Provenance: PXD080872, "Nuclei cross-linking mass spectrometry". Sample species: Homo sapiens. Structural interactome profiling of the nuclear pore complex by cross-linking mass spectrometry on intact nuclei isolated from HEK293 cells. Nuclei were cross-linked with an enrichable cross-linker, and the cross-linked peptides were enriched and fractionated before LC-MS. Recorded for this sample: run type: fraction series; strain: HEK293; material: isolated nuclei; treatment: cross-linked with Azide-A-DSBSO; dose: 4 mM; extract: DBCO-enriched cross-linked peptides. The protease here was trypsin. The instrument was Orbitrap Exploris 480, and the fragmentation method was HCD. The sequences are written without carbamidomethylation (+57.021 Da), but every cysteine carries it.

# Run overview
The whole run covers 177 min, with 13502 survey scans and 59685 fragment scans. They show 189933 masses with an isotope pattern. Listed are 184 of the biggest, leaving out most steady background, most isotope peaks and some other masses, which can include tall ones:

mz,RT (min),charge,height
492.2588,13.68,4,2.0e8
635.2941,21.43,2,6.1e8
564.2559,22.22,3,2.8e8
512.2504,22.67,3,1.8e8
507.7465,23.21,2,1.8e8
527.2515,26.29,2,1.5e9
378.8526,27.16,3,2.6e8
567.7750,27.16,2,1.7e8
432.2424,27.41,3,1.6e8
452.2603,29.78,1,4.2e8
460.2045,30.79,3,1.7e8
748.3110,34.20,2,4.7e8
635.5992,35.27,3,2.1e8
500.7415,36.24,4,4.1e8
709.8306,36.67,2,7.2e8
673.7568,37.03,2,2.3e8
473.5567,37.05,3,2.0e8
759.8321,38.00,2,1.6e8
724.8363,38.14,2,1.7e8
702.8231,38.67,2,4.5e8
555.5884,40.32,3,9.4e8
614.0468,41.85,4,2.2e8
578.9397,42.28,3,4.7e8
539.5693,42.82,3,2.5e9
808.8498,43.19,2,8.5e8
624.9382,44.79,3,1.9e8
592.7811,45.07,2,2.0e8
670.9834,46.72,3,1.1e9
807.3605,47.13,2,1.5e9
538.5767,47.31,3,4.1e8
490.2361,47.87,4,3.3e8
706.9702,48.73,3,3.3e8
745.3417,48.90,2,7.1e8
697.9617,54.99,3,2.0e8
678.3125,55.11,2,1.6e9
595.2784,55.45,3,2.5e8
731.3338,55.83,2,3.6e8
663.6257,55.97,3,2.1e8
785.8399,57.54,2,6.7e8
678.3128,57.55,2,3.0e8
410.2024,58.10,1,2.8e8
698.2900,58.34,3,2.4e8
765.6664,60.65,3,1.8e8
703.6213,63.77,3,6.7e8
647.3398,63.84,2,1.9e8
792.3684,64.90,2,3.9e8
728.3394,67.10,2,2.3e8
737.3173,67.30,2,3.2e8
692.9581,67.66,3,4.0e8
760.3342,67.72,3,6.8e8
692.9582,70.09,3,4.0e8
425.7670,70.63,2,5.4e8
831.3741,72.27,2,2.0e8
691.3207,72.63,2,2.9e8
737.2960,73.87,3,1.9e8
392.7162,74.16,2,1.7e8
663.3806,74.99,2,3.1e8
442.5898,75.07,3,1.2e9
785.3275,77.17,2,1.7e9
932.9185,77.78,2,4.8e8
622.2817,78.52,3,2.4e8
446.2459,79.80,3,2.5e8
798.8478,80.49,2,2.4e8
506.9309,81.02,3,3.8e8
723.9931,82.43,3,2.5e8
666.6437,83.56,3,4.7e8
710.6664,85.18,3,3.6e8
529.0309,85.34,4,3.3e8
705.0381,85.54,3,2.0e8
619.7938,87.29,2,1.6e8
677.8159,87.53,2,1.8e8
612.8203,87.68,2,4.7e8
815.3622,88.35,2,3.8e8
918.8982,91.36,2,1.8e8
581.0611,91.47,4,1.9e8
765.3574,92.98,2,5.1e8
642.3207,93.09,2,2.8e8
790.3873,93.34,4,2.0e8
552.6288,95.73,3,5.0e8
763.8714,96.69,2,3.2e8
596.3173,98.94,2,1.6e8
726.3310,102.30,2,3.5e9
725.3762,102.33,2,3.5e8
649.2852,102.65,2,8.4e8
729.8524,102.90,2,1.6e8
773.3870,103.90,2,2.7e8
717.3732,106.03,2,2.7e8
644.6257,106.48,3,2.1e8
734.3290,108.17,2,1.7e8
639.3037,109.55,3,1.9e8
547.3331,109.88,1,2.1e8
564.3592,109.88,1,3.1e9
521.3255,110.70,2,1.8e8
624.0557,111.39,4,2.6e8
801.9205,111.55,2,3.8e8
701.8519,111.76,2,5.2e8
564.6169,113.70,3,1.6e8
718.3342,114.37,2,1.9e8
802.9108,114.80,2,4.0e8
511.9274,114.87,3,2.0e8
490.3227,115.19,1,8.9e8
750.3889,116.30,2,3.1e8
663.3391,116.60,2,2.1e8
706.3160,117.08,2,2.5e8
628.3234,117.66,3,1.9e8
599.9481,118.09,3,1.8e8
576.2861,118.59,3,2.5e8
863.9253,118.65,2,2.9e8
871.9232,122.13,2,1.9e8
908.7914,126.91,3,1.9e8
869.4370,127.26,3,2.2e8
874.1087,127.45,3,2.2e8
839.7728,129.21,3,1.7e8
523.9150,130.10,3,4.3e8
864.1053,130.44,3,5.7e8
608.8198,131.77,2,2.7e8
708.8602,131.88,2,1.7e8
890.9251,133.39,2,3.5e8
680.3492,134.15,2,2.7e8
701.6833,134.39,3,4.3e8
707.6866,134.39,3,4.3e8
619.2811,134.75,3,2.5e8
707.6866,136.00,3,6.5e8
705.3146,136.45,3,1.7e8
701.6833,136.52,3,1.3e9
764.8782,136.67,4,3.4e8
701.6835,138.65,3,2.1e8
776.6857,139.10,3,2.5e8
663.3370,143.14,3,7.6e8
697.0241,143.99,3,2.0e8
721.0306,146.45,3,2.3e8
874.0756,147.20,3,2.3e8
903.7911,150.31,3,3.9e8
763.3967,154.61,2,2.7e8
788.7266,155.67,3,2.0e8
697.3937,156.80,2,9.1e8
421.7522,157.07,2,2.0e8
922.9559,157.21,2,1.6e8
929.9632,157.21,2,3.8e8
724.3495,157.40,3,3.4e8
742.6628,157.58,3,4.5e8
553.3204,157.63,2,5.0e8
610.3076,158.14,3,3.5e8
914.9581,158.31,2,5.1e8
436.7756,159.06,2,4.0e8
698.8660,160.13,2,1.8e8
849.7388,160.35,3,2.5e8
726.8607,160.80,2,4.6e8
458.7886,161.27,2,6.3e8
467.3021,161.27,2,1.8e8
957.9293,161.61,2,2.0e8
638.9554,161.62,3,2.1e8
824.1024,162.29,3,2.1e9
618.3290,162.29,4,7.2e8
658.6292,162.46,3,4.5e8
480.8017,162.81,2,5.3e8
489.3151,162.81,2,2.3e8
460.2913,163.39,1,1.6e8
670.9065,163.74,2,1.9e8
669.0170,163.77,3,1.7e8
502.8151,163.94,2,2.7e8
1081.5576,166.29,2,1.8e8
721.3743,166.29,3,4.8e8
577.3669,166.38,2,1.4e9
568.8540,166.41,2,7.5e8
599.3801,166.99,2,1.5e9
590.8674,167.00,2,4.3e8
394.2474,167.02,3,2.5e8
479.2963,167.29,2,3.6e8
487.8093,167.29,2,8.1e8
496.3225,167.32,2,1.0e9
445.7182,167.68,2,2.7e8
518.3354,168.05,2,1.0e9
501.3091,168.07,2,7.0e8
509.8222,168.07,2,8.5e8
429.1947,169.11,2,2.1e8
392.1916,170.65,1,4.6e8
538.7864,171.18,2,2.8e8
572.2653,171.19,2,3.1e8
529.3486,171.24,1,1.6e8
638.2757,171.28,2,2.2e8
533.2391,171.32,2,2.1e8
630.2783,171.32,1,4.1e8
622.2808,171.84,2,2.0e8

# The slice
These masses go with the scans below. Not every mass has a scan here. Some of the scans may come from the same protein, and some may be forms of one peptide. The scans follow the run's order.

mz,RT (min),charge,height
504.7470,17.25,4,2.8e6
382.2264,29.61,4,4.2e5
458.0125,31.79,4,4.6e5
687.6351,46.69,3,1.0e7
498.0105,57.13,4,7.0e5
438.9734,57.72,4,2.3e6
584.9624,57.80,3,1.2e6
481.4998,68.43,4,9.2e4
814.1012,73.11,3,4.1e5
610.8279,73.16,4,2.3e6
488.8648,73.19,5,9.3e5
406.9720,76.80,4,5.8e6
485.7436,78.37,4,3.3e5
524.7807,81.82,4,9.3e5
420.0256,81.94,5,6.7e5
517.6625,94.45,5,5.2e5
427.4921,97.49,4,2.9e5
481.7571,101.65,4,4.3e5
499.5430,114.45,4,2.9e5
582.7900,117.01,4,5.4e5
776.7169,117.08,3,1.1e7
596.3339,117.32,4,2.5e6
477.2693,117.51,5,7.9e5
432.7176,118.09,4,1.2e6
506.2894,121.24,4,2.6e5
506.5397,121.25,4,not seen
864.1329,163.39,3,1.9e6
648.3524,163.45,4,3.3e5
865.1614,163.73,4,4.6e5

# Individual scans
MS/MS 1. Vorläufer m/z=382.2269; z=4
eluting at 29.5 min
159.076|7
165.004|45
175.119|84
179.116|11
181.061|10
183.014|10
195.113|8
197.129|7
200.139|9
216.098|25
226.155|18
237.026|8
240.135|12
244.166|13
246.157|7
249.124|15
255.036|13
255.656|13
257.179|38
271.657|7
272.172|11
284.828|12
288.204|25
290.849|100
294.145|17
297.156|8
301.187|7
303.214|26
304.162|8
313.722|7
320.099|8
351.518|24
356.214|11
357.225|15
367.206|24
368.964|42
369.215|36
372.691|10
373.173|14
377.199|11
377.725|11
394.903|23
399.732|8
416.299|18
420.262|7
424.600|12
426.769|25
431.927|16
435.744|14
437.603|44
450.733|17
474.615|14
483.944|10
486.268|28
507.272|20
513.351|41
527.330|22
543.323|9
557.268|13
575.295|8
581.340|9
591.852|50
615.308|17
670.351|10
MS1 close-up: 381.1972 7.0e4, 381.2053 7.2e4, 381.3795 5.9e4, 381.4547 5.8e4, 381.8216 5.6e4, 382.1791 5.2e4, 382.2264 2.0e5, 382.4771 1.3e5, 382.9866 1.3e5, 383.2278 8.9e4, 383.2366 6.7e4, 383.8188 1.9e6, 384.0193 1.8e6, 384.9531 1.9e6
Explained peaks:
- y1+ +R, 175.12
- y2+ +K, 303.21
- y3+ +I, 416.30
- y4+ +P, 513.35
- y4++, 257.18
- y5++ +I, 313.72
- y9++, 543.32
- y10++ +P, 591.85
- y10+++, 394.90
- y11+++ +K, 437.60
- b2+ +SQ, 216.10
- b8++, 450.73
- b9++ +I, 507.27
- y3-NH3++, 200.14
- precursor-H2O++++, 377.73
- int. RSEI, 486.27
- int. PSRSE, 557.27
- int. PSRSEI, 670.35
Leading candidate: SQKPSRSEIPIKR (confidence 99%)
Source protein: Lysine-specific demethylase 7A (KDM7A, Q6ZMT4)

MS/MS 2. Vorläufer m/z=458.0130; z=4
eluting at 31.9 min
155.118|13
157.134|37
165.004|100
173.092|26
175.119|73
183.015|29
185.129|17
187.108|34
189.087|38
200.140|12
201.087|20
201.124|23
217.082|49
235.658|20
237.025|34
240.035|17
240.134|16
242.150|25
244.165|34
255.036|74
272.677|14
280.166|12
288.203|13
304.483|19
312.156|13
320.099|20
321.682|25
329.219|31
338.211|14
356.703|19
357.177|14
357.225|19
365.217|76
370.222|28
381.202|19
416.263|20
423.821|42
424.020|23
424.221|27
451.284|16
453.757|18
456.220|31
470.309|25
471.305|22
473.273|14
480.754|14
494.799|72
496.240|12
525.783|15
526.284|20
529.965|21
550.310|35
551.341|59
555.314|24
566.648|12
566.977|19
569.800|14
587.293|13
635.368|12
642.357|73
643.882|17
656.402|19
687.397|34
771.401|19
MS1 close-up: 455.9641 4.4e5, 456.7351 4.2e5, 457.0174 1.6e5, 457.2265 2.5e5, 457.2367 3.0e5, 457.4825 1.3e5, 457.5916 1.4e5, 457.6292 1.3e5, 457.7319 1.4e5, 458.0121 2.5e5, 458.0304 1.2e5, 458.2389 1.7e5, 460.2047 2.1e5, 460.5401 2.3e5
Explained peaks:
- y4+, 471.31
- y8++, 451.28
- y9++ +S, 494.80
- y10++ +L, 551.34
- y12++ +GQ, 643.88
- y13++ +S, 687.40
- y15+++ +DV, 529.97
- b2+ +LQ, 242.15
- b3+ +D, 357.18
- y3-NH3+, 357.23
- y12-NH3++, 635.37
- precursor-NH3++++, 453.76
Leading candidate: LQDVSGQLSSSKKPARK (confidence 99%)
Source protein: Bromodomain-containing protein 3 (BRD3, Q15059)

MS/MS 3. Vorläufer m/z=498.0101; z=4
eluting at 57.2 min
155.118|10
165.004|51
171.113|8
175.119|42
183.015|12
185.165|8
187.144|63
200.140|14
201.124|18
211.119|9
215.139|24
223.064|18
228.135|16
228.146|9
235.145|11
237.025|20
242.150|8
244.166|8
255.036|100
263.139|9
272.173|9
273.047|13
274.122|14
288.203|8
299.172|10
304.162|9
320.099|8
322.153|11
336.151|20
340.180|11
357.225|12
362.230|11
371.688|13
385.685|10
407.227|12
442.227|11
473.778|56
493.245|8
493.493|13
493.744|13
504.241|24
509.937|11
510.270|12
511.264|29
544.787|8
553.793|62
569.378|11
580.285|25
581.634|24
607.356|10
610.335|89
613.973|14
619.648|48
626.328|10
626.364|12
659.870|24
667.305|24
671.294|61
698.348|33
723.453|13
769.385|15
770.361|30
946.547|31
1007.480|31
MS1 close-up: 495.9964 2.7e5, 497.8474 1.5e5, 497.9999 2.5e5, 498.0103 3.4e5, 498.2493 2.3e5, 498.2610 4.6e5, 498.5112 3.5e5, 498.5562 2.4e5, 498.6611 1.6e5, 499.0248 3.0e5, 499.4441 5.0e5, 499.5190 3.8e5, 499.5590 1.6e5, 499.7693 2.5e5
Explained peaks:
- y6+, 607.36
- y9+ +PNK, 946.55
- y9++, 473.78
- y10++ +C, 553.79
- y11++ +L, 610.34
- y11+++, 407.23
- y12++ +V, 659.87
- b2+ +AR, 228.15
- b5+ +PAD, 511.26
- b6+ +C, 671.29
- b6++, 336.15
- b7+ +V, 770.36
- b7++, 385.69
- b8++ +L, 442.23
- b2-NH3+, 211.12
Leading candidate: ARPADCVLCPNKGGAFKK (confidence 90%)
Source protein: Bromodomain-containing protein 1 (BRD1, O95696)

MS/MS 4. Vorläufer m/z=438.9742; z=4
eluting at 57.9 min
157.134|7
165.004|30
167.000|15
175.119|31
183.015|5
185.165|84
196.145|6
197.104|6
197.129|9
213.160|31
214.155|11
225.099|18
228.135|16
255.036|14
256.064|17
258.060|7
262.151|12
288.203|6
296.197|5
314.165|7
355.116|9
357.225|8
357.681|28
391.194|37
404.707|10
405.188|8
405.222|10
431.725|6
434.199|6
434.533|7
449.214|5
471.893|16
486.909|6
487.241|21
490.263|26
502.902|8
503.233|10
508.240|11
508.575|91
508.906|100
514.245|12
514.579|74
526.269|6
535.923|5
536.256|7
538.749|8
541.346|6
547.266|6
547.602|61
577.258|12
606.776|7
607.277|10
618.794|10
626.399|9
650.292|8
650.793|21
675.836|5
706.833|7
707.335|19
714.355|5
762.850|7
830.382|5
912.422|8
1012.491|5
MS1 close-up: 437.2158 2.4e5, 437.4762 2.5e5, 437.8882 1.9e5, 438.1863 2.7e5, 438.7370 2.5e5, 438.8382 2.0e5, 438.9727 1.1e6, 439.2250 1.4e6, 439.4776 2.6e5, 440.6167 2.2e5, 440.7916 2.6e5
Explained peaks:
- y1+ +R, 175.12
- y3+ +SE, 391.19
- y4+ +V, 490.26
- y5++ +H, 314.17
- y6+ +S, 714.36
- y6++, 357.68
- y10++, 606.78
- y11++ +S, 650.29
- y12++ +L, 706.83
- y13+++ +Q, 514.25
- y14+++ +V, 547.27
- b2+ +IV, 213.16
- y8-CH4SO+, 912.42
- a2+, 185.17
- y10++ M+1, 607.28
Leading candidate: IVQLSHVM(ox)DSHVSER (confidence 99%)
Source protein: Pleckstrin homology domain-containing family G member 3 (PLEKHG3, A1L390)

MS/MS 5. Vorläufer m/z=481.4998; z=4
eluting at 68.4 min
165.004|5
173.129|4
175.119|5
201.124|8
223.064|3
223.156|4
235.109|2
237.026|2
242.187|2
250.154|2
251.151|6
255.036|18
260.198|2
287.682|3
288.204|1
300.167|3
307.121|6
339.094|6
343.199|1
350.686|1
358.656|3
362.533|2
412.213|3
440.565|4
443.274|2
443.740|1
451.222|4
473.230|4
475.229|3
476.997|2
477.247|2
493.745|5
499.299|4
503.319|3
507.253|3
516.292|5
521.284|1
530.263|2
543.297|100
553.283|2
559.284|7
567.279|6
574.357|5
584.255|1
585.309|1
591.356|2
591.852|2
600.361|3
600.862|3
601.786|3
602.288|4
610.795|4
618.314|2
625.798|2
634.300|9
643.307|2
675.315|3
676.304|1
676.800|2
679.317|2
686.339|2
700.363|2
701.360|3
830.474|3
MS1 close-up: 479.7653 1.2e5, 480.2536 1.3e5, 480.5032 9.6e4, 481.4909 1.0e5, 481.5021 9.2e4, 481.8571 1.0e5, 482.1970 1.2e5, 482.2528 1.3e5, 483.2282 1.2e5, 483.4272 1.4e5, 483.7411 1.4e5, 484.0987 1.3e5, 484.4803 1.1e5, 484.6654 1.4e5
Explained peaks:
- y2+ +IK, 260.20
- y4+ +DK, 503.32
- y5+ +A, 574.36
- y5++, 287.68
- b2+ +HL, 251.15
- b7++, 412.21
- b8++ +Y, 493.75
- b9++ +F, 567.28
- b10++ +S, 610.80
- b11++ +E, 675.32
- y2-H2O+, 242.19
- y6-H2O++, 343.20
- b10-H2O++, 601.79
- b10-NH3++, 602.29
- a2+, 223.16
- precursor-H2O++++, 477.00
- precursor-NH3++++, 477.25
Leading candidate: HLSSQNRYFSEADKIK (confidence 99%)
Source protein: Inosine-5'-monophosphate dehydrogenase 2 (IMPDH2, P12268)

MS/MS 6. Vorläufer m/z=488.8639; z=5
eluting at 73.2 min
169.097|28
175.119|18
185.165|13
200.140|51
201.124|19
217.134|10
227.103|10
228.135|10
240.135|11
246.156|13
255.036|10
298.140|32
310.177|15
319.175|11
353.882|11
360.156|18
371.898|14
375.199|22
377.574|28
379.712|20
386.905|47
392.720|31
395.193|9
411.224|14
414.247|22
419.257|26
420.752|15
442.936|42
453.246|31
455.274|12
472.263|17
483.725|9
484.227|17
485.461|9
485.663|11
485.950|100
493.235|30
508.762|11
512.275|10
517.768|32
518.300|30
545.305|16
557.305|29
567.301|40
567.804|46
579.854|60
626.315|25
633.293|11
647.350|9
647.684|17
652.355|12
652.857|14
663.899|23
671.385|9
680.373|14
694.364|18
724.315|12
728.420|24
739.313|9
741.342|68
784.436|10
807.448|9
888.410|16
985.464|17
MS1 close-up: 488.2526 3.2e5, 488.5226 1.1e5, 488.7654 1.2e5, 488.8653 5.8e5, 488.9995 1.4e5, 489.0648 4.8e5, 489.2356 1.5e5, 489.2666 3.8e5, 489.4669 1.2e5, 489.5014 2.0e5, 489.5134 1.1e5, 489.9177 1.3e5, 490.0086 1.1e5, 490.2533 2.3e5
Explained peaks:
- y2+ +YK, 310.18
- y3+ +T, 411.22
- y4+ +T, 512.28
- y5+ +N, 626.32
- y6+ +D, 741.34
- y7+ +F, 888.41
- y8+ +P, 985.46
- y8++, 493.24
- b10+++, 353.88
- b11++ +V, 579.85
- b11+++, 386.91
- b12+++ +P, 419.26
- b13++ +A, 663.90
- b13+++, 442.94
- b14++ +E, 728.42
- b14+++, 485.95
- b15+++ +P, 518.30
- y6-NH3+, 724.32
- y8-H2O++, 484.23
- y11-NH3++, 633.29
- b2-NH3+, 240.14
- precursor-NH3^5, 485.46
- int. PA, 169.10
- int. EP, 227.10
- int. PAE, 298.14
- int. PFD, 360.16
- int. PAEP, 395.19
- precursor-NH3^5 M+1, 485.66
Leading candidate: KQSPPKKPAPVPAEPFDNTTYK (confidence 99%)
Source protein: NADH dehydrogenase [ubiquinone] flavoprotein 3, mitochondrial (NDUFV3, P56181)

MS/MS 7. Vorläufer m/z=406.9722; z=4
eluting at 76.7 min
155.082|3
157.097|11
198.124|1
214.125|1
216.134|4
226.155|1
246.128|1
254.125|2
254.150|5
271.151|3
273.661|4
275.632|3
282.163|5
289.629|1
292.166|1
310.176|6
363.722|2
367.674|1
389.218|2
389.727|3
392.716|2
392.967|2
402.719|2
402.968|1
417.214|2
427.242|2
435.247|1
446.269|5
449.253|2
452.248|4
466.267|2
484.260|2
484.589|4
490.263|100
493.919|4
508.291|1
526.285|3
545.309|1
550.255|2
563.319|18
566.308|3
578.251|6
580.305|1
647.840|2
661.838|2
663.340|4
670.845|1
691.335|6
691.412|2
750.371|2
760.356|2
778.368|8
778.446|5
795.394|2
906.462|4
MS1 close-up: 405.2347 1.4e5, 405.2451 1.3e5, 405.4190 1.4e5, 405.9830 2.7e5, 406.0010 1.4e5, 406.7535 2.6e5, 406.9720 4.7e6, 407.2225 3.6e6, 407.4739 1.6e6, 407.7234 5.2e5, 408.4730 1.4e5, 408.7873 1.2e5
Explained peaks:
- y2+ +YK, 310.18
- y4+ +GV, 466.27
- y5+ +P, 563.32
- y5++, 282.16
- y6+ +K, 691.41
- y7+ +S, 778.45
- y7++, 389.73
- y8++ +L, 446.27
- y9++ +C, 526.29
- y11+++ +RF, 452.25
- y12+++ +N, 490.26
- y13++++ +V, 392.72
- b2+ +GV, 157.10
- b4+ +NR, 427.24
- b4++, 214.13
- b6++ +FC, 367.67
- b10++, 580.31
- y2-H2O+, 292.17
- precursor-NH3++++, 402.72
- int. PG, 155.08
- int. SK-H2O, 198.12
- int. SK, 216.13
- int. KP, 226.16
- int. PGV, 254.15
- int. NR, 271.15
- int. PGVY, 417.21
- int. NRFC, 578.25
- y13++++ M+1, 392.97
- precursor-NH3++++ M+1, 402.97
Leading candidate: GVNRFCLSKPGVYK (confidence 99%)
Source protein: BOS complex subunit NOMO1 (NOMO1, Q15155) (or a close relative)

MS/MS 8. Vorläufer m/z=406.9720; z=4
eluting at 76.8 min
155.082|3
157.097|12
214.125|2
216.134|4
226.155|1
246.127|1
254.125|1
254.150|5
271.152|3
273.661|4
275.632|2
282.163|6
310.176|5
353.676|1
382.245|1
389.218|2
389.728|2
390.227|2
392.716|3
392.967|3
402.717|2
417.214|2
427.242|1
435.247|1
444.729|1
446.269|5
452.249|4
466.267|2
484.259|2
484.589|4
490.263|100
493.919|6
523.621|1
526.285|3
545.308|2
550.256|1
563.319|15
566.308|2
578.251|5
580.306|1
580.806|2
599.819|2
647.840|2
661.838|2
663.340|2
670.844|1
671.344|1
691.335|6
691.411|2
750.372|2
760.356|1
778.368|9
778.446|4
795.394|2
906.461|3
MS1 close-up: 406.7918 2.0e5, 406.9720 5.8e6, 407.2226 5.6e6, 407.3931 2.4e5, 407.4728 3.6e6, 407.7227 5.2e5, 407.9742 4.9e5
Same precursor as scan 7 and at about the same time. The peaks in common include scan 7's y6+, y7+, y7++, y8++, y9++, y11+++, y12+++ and y13++++.
Explained peaks:
- y2+ +YK, 310.18
- y4+ +GV, 466.27
- y5+ +P, 563.32
- y5++, 282.16
- y6+ +K, 691.41
- y7+ +S, 778.45
- y7++, 389.73
- y8++ +L, 446.27
- y9++ +C, 526.29
- y10++ +F, 599.82
- y11+++ +R, 452.25
- y12+++ +N, 490.26
- y13++++ +V, 392.72
- b2+ +GV, 157.10
- b4+ +NR, 427.24
- b4++, 214.13
- b10++, 580.31
- precursor-NH3++++, 402.72
- int. PG, 155.08
- int. SK, 216.13
- int. KP, 226.16
- int. PGV, 254.15
- int. NR, 271.15
- int. KPGV, 382.25
- int. PGVY, 417.21
- int. NRFC, 578.25
- y13++++ M+1, 392.97
- b10++ M+1, 580.81
Leading candidate: GVNRFCLSKPGVYK (confidence 99%)
Source protein: BOS complex subunit NOMO1 (NOMO1, Q15155) (or a close relative)

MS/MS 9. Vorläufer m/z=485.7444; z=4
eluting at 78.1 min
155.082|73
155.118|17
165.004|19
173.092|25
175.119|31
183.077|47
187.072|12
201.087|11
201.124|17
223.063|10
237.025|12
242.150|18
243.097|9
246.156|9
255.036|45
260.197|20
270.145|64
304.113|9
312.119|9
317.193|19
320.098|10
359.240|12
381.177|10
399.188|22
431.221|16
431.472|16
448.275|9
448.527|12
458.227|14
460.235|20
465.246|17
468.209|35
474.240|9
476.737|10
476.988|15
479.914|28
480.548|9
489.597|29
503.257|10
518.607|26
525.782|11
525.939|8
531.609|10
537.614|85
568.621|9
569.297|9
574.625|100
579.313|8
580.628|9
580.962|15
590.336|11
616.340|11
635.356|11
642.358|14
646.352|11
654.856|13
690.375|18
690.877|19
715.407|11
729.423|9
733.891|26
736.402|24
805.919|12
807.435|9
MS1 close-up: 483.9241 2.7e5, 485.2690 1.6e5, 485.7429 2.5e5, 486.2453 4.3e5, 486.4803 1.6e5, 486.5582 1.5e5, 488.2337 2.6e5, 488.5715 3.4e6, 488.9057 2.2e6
Explained peaks:
- y2+ +LK, 260.20
- y9++, 590.34
- y10++ +E, 654.86
- y11++ +A, 690.38
- y12++ +S, 733.89
- y12+++, 489.60
- y13+++ +S, 518.61
- y14++ +G, 805.92
- y14+++, 537.61
- y15+++ +E, 580.63
- b2+ +EA, 201.09
- b2-H2O+, 183.08
- b3-H2O+, 312.12
- a2+, 173.09
- y15+++ M+1, 580.96
- y11++ M+1, 690.88
Leading candidate: EAEGSSAEYKKEIEELK (confidence 99%)
Source protein: Nuclear autoantigenic sperm protein (NASP, P49321)

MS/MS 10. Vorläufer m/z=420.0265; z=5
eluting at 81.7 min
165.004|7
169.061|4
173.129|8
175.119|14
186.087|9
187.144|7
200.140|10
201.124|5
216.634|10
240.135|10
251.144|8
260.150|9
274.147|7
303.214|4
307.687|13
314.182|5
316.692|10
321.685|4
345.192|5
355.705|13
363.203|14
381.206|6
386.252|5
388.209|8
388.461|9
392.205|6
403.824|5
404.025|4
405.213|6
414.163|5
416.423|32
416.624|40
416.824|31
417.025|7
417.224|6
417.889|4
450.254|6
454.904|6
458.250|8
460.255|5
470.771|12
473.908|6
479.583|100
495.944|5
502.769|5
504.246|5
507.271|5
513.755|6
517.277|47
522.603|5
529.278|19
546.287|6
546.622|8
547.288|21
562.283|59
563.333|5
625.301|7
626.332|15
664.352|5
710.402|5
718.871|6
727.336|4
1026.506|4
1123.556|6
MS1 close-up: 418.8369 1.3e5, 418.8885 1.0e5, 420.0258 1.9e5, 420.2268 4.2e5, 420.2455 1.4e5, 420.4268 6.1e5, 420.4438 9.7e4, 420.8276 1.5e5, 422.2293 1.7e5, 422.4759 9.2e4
Explained peaks:
- y1+ +R, 175.12
- y2+ +K, 303.21
- y3+ +M(ox), 450.25
- y4+ +L, 563.33
- y5+ +F, 710.40
- y5++, 355.71
- y9+, 1026.51
- y9++, 513.76
- y10+ +P, 1123.56
- y10++, 562.28
- y11++ +K, 626.33
- y11+++, 417.89
- y13++ +GQ, 718.87
- y13+++, 479.58
- y14+++ +L, 517.28
- y15+++ +S, 546.29
- b2+ +AK, 200.14
- b3+ +Y, 363.20
- b4+ +P, 460.26
- b5+ +S, 547.29
- b5++, 274.15
- y3-CH4SO+, 386.25
- b3-H2O+, 345.19
- b5-H2O+, 529.28
- b6-H2O++, 321.69
- precursor-H2O^5, 416.42
- precursor-NH3^5, 416.62
- int. SL-CO, 173.13
- int. GQ, 186.09
- int. SL, 201.12
- int. GQK, 314.18
- int. PGGSD, 414.16
- precursor-NH3^5 M+1, 416.82
- precursor-NH3^5 M+2, 417.03
- precursor-NH3^5 M+3, 417.22
- y15+++ M+1, 546.62
Leading candidate: AKYPSLGQKPGGSDFLM(ox)KR (confidence 99%)
Source protein: Alpha-endosulfine (ENSA, O43768)

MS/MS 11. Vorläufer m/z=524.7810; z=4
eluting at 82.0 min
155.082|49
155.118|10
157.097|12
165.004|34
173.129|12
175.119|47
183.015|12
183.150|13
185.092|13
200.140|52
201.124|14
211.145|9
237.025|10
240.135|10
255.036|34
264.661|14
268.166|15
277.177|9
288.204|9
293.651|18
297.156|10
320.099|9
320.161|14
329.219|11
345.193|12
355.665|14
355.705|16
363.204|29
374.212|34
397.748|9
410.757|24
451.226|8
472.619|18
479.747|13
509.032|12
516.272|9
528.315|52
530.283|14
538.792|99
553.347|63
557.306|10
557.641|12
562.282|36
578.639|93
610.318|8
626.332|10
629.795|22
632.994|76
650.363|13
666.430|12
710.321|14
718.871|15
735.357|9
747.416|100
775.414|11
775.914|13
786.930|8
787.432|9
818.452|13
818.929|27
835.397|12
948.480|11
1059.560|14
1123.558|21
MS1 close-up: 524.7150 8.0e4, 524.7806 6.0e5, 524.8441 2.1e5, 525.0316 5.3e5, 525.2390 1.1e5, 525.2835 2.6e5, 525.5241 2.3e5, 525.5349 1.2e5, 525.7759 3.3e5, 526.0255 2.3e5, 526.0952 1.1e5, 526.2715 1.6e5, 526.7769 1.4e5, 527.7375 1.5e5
Same neutral mass as scan 10, at another charge and at about the same time. Recurring here: scan 10's b2+, b3+, y1+, y5++, y10+, y10++, y11++ and y13++.
Explained peaks:
- y1+ +R, 175.12
- y5++, 355.71
- y10+, 1123.56
- y10++, 562.28
- y11++ +K, 626.33
- y13++ +GQ, 718.87
- y14++ +L, 775.41
- y15++ +S, 818.93
- y16+++ +P, 578.64
- y17+++ +Y, 632.99
- b2+ +AK, 200.14
- b3+ +Y, 363.20
- y10-CH4SO+, 1059.56
- y10-CH4SO++, 530.28
- y15-CH4SO++, 786.93
- b3-H2O+, 345.19
- y14++ M+1, 775.91
- y15-CH4SO++ M+1, 787.43
Leading candidate: AKYPSLGQKPGGSDFLM(ox)KR (confidence 99%)
Source protein: Alpha-endosulfine (ENSA, O43768)

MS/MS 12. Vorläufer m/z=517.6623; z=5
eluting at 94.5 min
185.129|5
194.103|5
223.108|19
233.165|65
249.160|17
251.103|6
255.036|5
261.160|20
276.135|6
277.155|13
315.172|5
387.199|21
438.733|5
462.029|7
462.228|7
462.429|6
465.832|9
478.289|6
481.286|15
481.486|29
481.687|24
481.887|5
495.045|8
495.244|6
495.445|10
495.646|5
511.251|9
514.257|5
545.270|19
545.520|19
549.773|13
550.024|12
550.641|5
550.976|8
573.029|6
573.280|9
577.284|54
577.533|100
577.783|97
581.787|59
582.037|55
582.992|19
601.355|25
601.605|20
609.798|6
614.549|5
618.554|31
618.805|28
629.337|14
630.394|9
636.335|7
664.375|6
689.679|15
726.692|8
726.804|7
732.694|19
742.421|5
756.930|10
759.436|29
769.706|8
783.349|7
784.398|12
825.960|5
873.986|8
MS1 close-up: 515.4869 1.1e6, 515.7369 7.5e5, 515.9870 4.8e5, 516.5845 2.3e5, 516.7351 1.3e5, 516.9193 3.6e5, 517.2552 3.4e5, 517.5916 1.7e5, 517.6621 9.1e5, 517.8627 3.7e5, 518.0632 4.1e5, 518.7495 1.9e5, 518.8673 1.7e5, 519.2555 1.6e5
Explained peaks:
- y3+ +PDR, 387.20
- y3++, 194.10
- y6+ +GGK, 629.34
- y6++, 315.17
- y7+ +I, 742.42
- y14++, 756.93
- y15+++ +H, 550.64
- y16++ +P, 873.99
- y16+++, 582.99
- y17+++ +C, 636.34
- y18+++ +C, 689.68
- y19+++ +E, 732.69
- y21^5 +FQ, 495.05
- b2+ +LF, 261.16
- a2+, 233.17
- precursor-NH3^5, 514.26
- y21^5 M+1, 495.24
- y21^5 M+2, 495.45
- y21^5 M+3, 495.65
- y15+++ M+1, 550.98
Leading candidate: LFQECCPHSTDRVVLIGGKPDR (confidence 90%)
Source protein: Heterogeneous nuclear ribonucleoprotein K (HNRNPK, P61978)

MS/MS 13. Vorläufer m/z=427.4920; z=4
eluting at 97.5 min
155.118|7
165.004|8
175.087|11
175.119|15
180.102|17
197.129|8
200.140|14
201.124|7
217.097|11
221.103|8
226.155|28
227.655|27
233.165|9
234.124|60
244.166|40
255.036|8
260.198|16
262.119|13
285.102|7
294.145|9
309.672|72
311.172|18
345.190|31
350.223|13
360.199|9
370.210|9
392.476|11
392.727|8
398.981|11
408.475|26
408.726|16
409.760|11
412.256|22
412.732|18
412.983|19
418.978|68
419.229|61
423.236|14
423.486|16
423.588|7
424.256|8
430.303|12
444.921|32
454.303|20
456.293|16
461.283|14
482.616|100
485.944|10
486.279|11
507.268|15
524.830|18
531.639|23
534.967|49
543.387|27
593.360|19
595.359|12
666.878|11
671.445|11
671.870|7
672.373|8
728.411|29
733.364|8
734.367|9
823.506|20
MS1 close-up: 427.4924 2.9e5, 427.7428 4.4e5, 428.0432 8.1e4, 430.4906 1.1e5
Explained peaks:
- y2+ +PK, 244.17
- y4+ +PL, 454.30
- y4++, 227.66
- y8+, 823.51
- y8++, 412.26
- y10++ +PK, 524.83
- y10+++, 350.22
- y11++ +H, 593.36
- y12++ +M(ox), 666.88
- y12+++, 444.92
- y13+++ +L, 482.62
- y14+++ +F, 531.64
- y14++++, 398.98
- b2+ +NF, 262.12
- y2-H2O+, 226.16
- a2+, 234.12
- precursor-NH3++++, 423.24
- int. KPSG, 370.21
- int. PKPSGK, 595.36
- precursor-NH3++++ M+1, 423.49
Leading candidate: NFLM(ox)HPKPSGKPLPK (confidence 99%)
Source protein: Protein DEK (DEK, P35659)

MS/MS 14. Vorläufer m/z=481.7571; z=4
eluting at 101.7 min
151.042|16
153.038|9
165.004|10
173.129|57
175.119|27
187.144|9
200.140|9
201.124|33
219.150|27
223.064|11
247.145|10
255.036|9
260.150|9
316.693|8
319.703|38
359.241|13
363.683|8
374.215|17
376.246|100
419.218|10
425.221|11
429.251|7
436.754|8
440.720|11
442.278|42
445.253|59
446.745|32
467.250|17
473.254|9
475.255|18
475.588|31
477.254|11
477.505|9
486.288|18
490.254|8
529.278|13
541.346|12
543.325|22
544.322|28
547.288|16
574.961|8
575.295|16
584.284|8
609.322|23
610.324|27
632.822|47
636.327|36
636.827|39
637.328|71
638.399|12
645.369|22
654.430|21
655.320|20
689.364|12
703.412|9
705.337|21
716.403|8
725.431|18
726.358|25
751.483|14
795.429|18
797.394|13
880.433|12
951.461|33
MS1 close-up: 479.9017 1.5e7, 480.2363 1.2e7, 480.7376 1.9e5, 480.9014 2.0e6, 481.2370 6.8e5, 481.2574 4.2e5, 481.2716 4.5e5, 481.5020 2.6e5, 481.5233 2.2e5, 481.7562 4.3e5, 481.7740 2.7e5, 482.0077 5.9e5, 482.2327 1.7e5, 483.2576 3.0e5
Compared with scan 11, the neutral mass is about 172.10 Da lighter. The peaks in common include scan 11's b2+. Moved by the same mass, divided by the ion's charge: that scan's y10+ to 951.46 (y9+ here), y13++ to 632.82 (y12++ here), y14++ to 689.36 (y13++ here).
Explained peaks:
- y7+, 797.39
- y9+ +PG, 951.46
- y12++ +GQK, 632.82
- y13++ +L, 689.36
- b2+ +AK, 200.14
- b5+ +YPS, 547.29
- y3-NH3+, 374.22
- b5-H2O+, 529.28
- precursor-H2O++++, 477.25
- precursor-NH3++++, 477.51
Leading candidate: AKYPSLGQKPGGSDFLMK (confidence 90%)
Source protein: Alpha-endosulfine (ENSA, O43768)

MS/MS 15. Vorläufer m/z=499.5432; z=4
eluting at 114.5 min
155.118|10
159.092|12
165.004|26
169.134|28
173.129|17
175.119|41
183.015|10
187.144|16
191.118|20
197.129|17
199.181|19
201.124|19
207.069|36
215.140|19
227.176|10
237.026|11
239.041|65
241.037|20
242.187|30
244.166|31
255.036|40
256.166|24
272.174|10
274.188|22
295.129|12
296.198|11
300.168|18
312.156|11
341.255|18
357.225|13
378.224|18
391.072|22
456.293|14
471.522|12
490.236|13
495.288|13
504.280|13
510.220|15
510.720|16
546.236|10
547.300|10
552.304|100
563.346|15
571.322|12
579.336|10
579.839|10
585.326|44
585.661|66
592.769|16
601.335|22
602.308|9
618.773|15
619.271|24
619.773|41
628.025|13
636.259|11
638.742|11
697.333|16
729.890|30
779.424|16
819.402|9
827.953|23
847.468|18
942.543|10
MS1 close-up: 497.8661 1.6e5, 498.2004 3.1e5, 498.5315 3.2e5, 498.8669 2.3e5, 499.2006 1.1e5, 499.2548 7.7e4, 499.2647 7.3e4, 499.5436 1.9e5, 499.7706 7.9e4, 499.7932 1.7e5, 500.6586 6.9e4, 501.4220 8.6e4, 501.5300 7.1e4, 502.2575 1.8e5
Explained peaks:
- y2+ +PK, 244.17
- y4+ +PY, 504.28
- y5+ +P, 601.34
- y8+ +VNK, 942.54
- y10++ +SK, 579.34
- y12++ +DW, 729.89
- y13++ +V, 779.42
- y14++ +P, 827.95
- y14+++, 552.30
- y15+++ +V, 585.33
- y16+++ +K, 628.03
- b2+ +IK, 242.19
- b3+ +V, 341.26
- precursor-NH3++++, 495.29
- int. VPV, 296.20
- int. PVD, 312.16
- Imm-W, 159.09
- y10++ M+1, 579.84
- y15+++ M+1, 585.66
Leading candidate: IKVPVDWSKVNKPPYPK (confidence 99%)
Source protein: Plastin-3 (PLS3, P13797)

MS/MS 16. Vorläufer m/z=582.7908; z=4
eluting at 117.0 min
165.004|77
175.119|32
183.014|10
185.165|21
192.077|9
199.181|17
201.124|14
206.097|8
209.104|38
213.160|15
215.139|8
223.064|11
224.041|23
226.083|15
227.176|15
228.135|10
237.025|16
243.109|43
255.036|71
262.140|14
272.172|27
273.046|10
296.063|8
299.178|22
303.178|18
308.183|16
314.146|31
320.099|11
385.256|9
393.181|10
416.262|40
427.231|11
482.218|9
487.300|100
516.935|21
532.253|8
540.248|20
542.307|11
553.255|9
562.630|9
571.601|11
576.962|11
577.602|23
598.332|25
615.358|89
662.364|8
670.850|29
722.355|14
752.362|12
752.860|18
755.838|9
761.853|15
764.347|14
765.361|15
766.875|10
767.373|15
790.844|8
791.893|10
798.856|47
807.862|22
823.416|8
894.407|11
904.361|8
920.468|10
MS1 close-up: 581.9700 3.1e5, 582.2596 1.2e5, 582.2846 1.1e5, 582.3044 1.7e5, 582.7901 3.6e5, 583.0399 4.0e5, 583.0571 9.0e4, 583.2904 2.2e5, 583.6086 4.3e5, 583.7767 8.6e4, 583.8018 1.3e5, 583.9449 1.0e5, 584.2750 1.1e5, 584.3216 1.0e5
Explained peaks:
- y1+ +R, 175.12
- y2+ +Q, 303.18
- y3+ +L, 416.26
- y4+ +A, 487.30
- y5+ +Q, 615.36
- y5++, 308.18
- b2+ +NQ, 243.11
- b3+ +A, 314.15
- b4+ +L, 427.23
- b14++, 764.35
- b15++ +S, 807.86
- y5-NH3+, 598.33
- b2-NH3+, 226.08
- b14-NH3++, 755.84
- b15-H2O++, 798.86
Leading candidate: NQALNTDNYGHDLASVQALQR (confidence 99%)
Source protein: Spectrin alpha chain, non-erythrocytic 1 (SPTAN1, Q13813)

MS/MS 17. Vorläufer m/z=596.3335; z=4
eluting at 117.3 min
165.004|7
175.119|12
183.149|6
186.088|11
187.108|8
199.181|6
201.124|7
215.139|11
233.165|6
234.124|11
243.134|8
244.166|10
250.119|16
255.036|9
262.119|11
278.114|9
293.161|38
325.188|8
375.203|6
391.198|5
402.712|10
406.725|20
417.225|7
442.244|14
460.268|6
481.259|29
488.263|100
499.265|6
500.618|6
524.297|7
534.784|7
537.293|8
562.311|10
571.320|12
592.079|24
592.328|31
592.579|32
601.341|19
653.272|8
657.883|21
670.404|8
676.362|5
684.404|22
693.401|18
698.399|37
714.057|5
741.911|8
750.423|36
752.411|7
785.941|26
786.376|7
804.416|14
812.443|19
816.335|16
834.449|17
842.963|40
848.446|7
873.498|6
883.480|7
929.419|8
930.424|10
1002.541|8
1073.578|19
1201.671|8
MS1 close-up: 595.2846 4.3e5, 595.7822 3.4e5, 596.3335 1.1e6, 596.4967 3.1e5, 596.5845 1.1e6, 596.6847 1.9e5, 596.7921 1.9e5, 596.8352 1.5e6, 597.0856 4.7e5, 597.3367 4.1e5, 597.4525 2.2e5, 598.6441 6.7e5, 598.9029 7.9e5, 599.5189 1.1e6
Explained peaks:
- y2+ +PK, 244.17
- y7+, 873.50
- y8+ +E, 1002.54
- y9+ +A, 1073.58
- y9++, 537.29
- y10+ +K, 1201.67
- y10++, 601.34
- y11++ +I, 657.88
- y12++ +A, 693.40
- y13++ +N, 750.42
- y13+++, 500.62
- y14++ +A, 785.94
- y14+++, 524.30
- y15++ +N, 842.96
- y15+++, 562.31
- b3+ +RPY, 417.23
- b4+ +A, 488.26
- b5++ +P, 293.16
- b6+ +I, 698.40
- b7+ +N, 812.44
- b7++, 406.73
- b8+ +A, 883.48
- b8++, 442.24
- b9++ +N, 499.27
- b10++ +A, 534.78
- y13-NH3++, 741.91
- y15-NH3++, 834.45
- a4+, 460.27
- a6+, 670.40
- precursor-NH3++++, 592.08
- int. NA, 186.09
- int. SI, 201.12
- int. PIN, 325.19
- precursor-NH3++++ M+1, 592.33
- precursor-NH3++++ M+2, 592.58
Leading candidate: RPYAPINANAIKAECSIRLPK (confidence 99%)
Source protein: Metastasis-associated protein MTA2 (MTA2, O94776)

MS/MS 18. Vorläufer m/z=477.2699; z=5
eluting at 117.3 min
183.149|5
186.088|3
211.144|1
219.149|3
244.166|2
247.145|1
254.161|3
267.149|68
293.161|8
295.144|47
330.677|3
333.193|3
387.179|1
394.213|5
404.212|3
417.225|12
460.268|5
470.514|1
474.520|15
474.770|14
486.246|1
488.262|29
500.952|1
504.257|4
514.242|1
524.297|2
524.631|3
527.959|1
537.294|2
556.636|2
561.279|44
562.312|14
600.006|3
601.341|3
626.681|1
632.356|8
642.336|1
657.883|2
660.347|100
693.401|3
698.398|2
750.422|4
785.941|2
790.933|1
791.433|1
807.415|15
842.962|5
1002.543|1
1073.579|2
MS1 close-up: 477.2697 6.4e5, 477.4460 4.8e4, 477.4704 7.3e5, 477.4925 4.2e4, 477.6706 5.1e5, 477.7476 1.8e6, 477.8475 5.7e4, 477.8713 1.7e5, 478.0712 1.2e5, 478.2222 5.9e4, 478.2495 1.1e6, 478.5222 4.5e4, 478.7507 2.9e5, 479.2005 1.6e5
The same neutral mass as scan 17, at another charge and at about the same time. Shared peaks include scan 17's y10++, y11++, y12++, y13++, y14++, y14+++, y15++ and y15+++.
Explained peaks:
- y2+ +PK, 244.17
- y8+, 1002.54
- y9+ +A, 1073.58
- y9++, 537.29
- y10++ +K, 601.34
- y11++ +I, 657.88
- y12++ +A, 693.40
- y13++ +N, 750.42
- y14++ +A, 785.94
- y14+++, 524.30
- y15++ +N, 842.96
- y15+++, 562.31
- y16+++ +I, 600.01
- y17+++ +P, 632.36
- b2+ +RP, 254.16
- b3+ +Y, 417.23
- b4+ +A, 488.26
- b5++ +P, 293.16
- b6+ +I, 698.40
- a4+, 460.27
- y14+++ M+1, 524.63
Leading candidate: RPYAPINANAIKAECSIRLPK (confidence 99%)
Source protein: Metastasis-associated protein MTA2 (MTA2, O94776)

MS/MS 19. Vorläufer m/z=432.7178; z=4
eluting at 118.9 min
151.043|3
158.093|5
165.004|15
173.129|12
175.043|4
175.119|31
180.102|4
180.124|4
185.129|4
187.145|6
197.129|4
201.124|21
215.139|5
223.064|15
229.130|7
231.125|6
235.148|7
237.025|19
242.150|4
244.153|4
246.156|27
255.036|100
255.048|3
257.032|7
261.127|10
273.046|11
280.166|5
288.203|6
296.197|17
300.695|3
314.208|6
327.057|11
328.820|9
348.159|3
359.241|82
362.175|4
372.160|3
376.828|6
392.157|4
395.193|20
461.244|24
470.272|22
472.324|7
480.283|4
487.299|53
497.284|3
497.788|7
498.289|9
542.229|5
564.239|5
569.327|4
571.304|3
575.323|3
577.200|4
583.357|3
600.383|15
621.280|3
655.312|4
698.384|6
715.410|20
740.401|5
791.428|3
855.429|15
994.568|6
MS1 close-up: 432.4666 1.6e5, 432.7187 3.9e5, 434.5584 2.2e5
Explained peaks:
- y1+ +R, 175.12
- y2+ +L, 288.20
- y3+ +A, 359.24
- y3++, 180.12
- y4+ +Q, 487.30
- y4++, 244.15
- y5+ +I, 600.38
- y5++, 300.70
- b2+ +LM(ox), 261.13
- b3+ +S, 348.16
- y1-NH3+, 158.09
- y4-NH3+, 470.27
- y5-NH3+, 583.36
- b2-CH4SO+, 197.13
Leading candidate: LM(ox)SDLSAYGSSIQALR (confidence 85%) or anything else (confidence 15%)
Source protein: Spectrin alpha chain, non-erythrocytic 1 (SPTAN1, Q13813)

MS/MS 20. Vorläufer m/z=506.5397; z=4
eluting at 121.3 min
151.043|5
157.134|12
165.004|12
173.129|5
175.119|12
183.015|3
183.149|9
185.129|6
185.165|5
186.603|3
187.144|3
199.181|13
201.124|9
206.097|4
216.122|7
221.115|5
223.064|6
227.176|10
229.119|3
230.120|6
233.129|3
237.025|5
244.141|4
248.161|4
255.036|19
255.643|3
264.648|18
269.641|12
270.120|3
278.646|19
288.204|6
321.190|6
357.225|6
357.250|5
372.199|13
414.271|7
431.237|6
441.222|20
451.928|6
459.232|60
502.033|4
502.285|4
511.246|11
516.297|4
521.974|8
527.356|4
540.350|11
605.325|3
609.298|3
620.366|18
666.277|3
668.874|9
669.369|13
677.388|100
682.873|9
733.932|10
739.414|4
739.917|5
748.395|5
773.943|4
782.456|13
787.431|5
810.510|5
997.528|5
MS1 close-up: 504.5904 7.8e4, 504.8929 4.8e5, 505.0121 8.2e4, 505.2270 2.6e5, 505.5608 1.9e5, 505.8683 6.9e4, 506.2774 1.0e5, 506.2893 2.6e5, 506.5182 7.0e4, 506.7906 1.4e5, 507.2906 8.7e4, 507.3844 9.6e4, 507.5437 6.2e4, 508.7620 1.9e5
Explained peaks:
- y3+ +PLK, 357.25
- y4+ +G, 414.27
- y5+ +L, 527.36
- y8+ +PSV, 810.51
- y10++ +IR, 540.35
- y11++ +C, 620.37
- y12++ +N, 677.39
- y12+++, 451.93
- y13++ +I, 733.93
- y14++ +P, 782.46
- y14+++, 521.97
- b2+ +RS, 244.14
- b3+ +Q, 372.20
- b3++, 186.60
- b4+ +S, 459.23
- b4++, 230.12
- b5++ +P, 278.65
- b6+ +I, 669.37
- b13++, 748.40
- y12-NH3++, 668.87
- y14-NH3++, 773.94
- b4-H2O+, 441.22
- b4-H2O++, 221.12
- b5-H2O++, 269.64
- a4+, 431.24
- precursor-NH3++++, 502.03
- precursor-NH3++++ M+1, 502.29
Leading candidate: RSQSPINCIRPSVLGPLK as its M+1 isotope (confidence 99%)
Source protein: PPP2R1A-PPP2R2A-interacting phosphatase regulator 1 (PABIR1, Q96E09)

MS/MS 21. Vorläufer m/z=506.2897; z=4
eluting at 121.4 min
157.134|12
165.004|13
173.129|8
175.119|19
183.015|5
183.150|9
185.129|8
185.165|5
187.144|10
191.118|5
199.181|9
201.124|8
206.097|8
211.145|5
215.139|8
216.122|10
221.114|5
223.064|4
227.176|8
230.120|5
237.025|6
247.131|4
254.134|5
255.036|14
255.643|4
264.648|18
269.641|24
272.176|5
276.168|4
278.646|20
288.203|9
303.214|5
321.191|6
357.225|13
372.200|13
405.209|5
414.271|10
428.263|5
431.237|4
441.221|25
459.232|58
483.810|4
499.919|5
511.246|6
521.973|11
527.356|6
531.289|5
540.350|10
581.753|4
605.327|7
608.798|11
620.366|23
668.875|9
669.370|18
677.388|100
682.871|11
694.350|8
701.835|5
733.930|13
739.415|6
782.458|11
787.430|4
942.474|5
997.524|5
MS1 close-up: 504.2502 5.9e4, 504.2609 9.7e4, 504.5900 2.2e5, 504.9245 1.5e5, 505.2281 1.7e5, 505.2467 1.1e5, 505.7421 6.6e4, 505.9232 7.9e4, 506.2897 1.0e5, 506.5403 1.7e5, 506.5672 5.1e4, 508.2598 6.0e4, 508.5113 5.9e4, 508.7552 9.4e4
Explained peaks:
- y4+, 414.27
- y5+ +L, 527.36
- y9++, 483.81
- y10++ +I, 540.35
- y11++ +C, 620.37
- y12++ +N, 677.39
- y13++ +I, 733.93
- y14++ +P, 782.46
- y14+++, 521.97
- b3+ +RSQ, 372.20
- b4+ +S, 459.23
- b4++, 230.12
- b5++ +P, 278.65
- b6+ +I, 669.37
- y12-NH3++, 668.88
- b4-H2O+, 441.22
- b4-H2O++, 221.11
- b5-H2O++, 269.64
- a4+, 431.24
- int. PI-CO, 183.15
- int. PI, 211.15
Leading candidate: RSQSPINCIRPSVLGPLK (confidence 99%)
Source protein: PPP2R1A-PPP2R2A-interacting phosphatase regulator 1 (PABIR1, Q96E09)

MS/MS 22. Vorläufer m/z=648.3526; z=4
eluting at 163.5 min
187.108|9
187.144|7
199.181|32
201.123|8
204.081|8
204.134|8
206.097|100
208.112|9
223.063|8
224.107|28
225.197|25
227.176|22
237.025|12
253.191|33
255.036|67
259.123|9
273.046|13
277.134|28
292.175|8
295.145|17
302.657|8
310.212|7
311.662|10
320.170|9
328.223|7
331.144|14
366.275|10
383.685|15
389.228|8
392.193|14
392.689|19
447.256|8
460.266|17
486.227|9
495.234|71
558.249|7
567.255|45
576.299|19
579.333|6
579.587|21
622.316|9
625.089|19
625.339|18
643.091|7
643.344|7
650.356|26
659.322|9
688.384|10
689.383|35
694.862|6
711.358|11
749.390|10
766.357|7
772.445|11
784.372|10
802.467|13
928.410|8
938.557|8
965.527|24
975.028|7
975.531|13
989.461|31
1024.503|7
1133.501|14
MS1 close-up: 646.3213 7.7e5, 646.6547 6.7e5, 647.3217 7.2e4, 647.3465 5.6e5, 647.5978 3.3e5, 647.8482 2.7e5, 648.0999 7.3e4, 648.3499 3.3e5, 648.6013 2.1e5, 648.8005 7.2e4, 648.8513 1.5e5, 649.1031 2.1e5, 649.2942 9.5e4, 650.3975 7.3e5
Explained peaks:
- y4+, 447.26
- y5+ +Q(deam), 576.30
- y6+ +L, 689.38
- y7+ +L, 802.47
- y8+ +Y, 965.53
- b2+ +II, 227.18
- b3+ +T, 328.22
- y12-H2O++, 694.86
- b3-H2O+, 310.21
- a2+, 199.18
Leading candidate: IITITGTQDQIQNAQYLLQ(deam)NSVK (confidence 85%) or IITITGTQDQIQNAQYLLQN(deam)SVK (confidence 5%)
The doubt is over which residue is modified.
Source protein: Heterogeneous nuclear ribonucleoprotein K (HNRNPK, P61978)

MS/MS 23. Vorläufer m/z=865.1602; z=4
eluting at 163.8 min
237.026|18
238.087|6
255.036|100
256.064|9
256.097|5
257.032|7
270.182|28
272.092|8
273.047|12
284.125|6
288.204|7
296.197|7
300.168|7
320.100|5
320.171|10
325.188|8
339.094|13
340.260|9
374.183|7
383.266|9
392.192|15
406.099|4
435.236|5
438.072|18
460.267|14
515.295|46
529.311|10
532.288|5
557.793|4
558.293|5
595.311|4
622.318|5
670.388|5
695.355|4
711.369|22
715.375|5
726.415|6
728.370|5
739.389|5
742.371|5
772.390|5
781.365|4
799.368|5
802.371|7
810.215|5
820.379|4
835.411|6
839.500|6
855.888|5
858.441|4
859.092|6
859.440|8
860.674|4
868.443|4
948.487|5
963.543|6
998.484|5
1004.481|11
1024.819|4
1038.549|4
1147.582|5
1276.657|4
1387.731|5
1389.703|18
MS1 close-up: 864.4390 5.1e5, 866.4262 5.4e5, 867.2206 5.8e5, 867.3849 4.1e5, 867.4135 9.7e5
Explained peaks: no ion series assigned
Leading candidate: not identified

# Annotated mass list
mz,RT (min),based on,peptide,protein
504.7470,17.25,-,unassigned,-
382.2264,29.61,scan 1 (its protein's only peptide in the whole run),SQKPSRSEIPIKR,KDM7A (rests on one peptide)
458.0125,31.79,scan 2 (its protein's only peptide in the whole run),LQDVSGQLSSSKKPARK,BRD3 (rests on one peptide)
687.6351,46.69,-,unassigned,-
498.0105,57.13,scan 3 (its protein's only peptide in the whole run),ARPADCVLCPNKGGAFKK,BRD1 (rests on one peptide)
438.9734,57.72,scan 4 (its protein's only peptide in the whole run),IVQLSHVM(ox)DSHVSER,PLEKHG3 (rests on one peptide)
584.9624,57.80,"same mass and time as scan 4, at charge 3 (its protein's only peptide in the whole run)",IVQLSHVM(ox)DSHVSER,PLEKHG3 (rests on one peptide)
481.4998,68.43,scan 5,HLSSQNRYFSEADKIK,IMPDH2
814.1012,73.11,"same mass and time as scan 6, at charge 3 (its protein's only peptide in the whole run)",KQSPPKKPAPVPAEPFDNTTYK,NDUFV3 (rests on one peptide)
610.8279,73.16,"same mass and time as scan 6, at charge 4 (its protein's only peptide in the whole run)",KQSPPKKPAPVPAEPFDNTTYK,NDUFV3 (rests on one peptide)
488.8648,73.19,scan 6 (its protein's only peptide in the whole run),KQSPPKKPAPVPAEPFDNTTYK,NDUFV3 (rests on one peptide)
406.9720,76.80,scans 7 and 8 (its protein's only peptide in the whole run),GVNRFCLSKPGVYK,NOMO1 (or a close relative) (rests on one peptide)
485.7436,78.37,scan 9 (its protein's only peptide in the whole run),EAEGSSAEYKKEIEELK,NASP (rests on one peptide)
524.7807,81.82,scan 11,AKYPSLGQKPGGSDFLM(ox)KR,ENSA
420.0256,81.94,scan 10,AKYPSLGQKPGGSDFLM(ox)KR,ENSA
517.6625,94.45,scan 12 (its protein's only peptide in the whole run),LFQECCPHSTDRVVLIGGKPDR,HNRNPK (rests on one peptide)
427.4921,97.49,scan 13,NFLM(ox)HPKPSGKPLPK,DEK
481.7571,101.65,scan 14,AKYPSLGQKPGGSDFLMK,ENSA
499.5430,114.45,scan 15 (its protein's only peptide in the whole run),IKVPVDWSKVNKPPYPK,PLS3 (rests on one peptide)
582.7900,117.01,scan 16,NQALNTDNYGHDLASVQALQR,SPTAN1
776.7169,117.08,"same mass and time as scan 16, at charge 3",NQALNTDNYGHDLASVQALQR,SPTAN1
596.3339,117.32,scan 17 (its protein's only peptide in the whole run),RPYAPINANAIKAECSIRLPK,MTA2 (rests on one peptide)
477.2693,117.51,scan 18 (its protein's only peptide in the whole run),RPYAPINANAIKAECSIRLPK,MTA2 (rests on one peptide)
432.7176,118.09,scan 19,LM(ox)SDLSAYGSSIQALR,SPTAN1
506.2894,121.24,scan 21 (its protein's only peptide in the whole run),RSQSPINCIRPSVLGPLK,PABIR1 (rests on one peptide)
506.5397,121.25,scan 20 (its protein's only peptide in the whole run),RSQSPINCIRPSVLGPLK as its M+1 isotope,PABIR1 (rests on one peptide)
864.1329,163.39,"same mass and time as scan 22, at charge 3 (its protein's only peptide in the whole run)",IITITGTQDQIQNAQYLLQ(deam)NSVK (site uncertain),HNRNPK (rests on one peptide)
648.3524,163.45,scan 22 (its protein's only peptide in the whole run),IITITGTQDQIQNAQYLLQ(deam)NSVK (site uncertain),HNRNPK (rests on one peptide)
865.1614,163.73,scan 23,unassigned,-

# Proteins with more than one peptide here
- Scans 10, 11 and 14: 2 peptides of Alpha-endosulfine (ENSA, O43768). These scans cover residues 39-57 of its 121 residues.
- Scans 12 and 22: 2 peptides of Heterogeneous nuclear ribonucleoprotein K (HNRNPK, P61978). These scans cover residues 180-201 and 434-456 of its 463 residues.
- Scans 16 and 19: 2 peptides of Spectrin alpha chain, non-erythrocytic 1 (SPTAN1, Q13813). These scans cover residues 935-950 and 1253-1273 of its 2472 residues.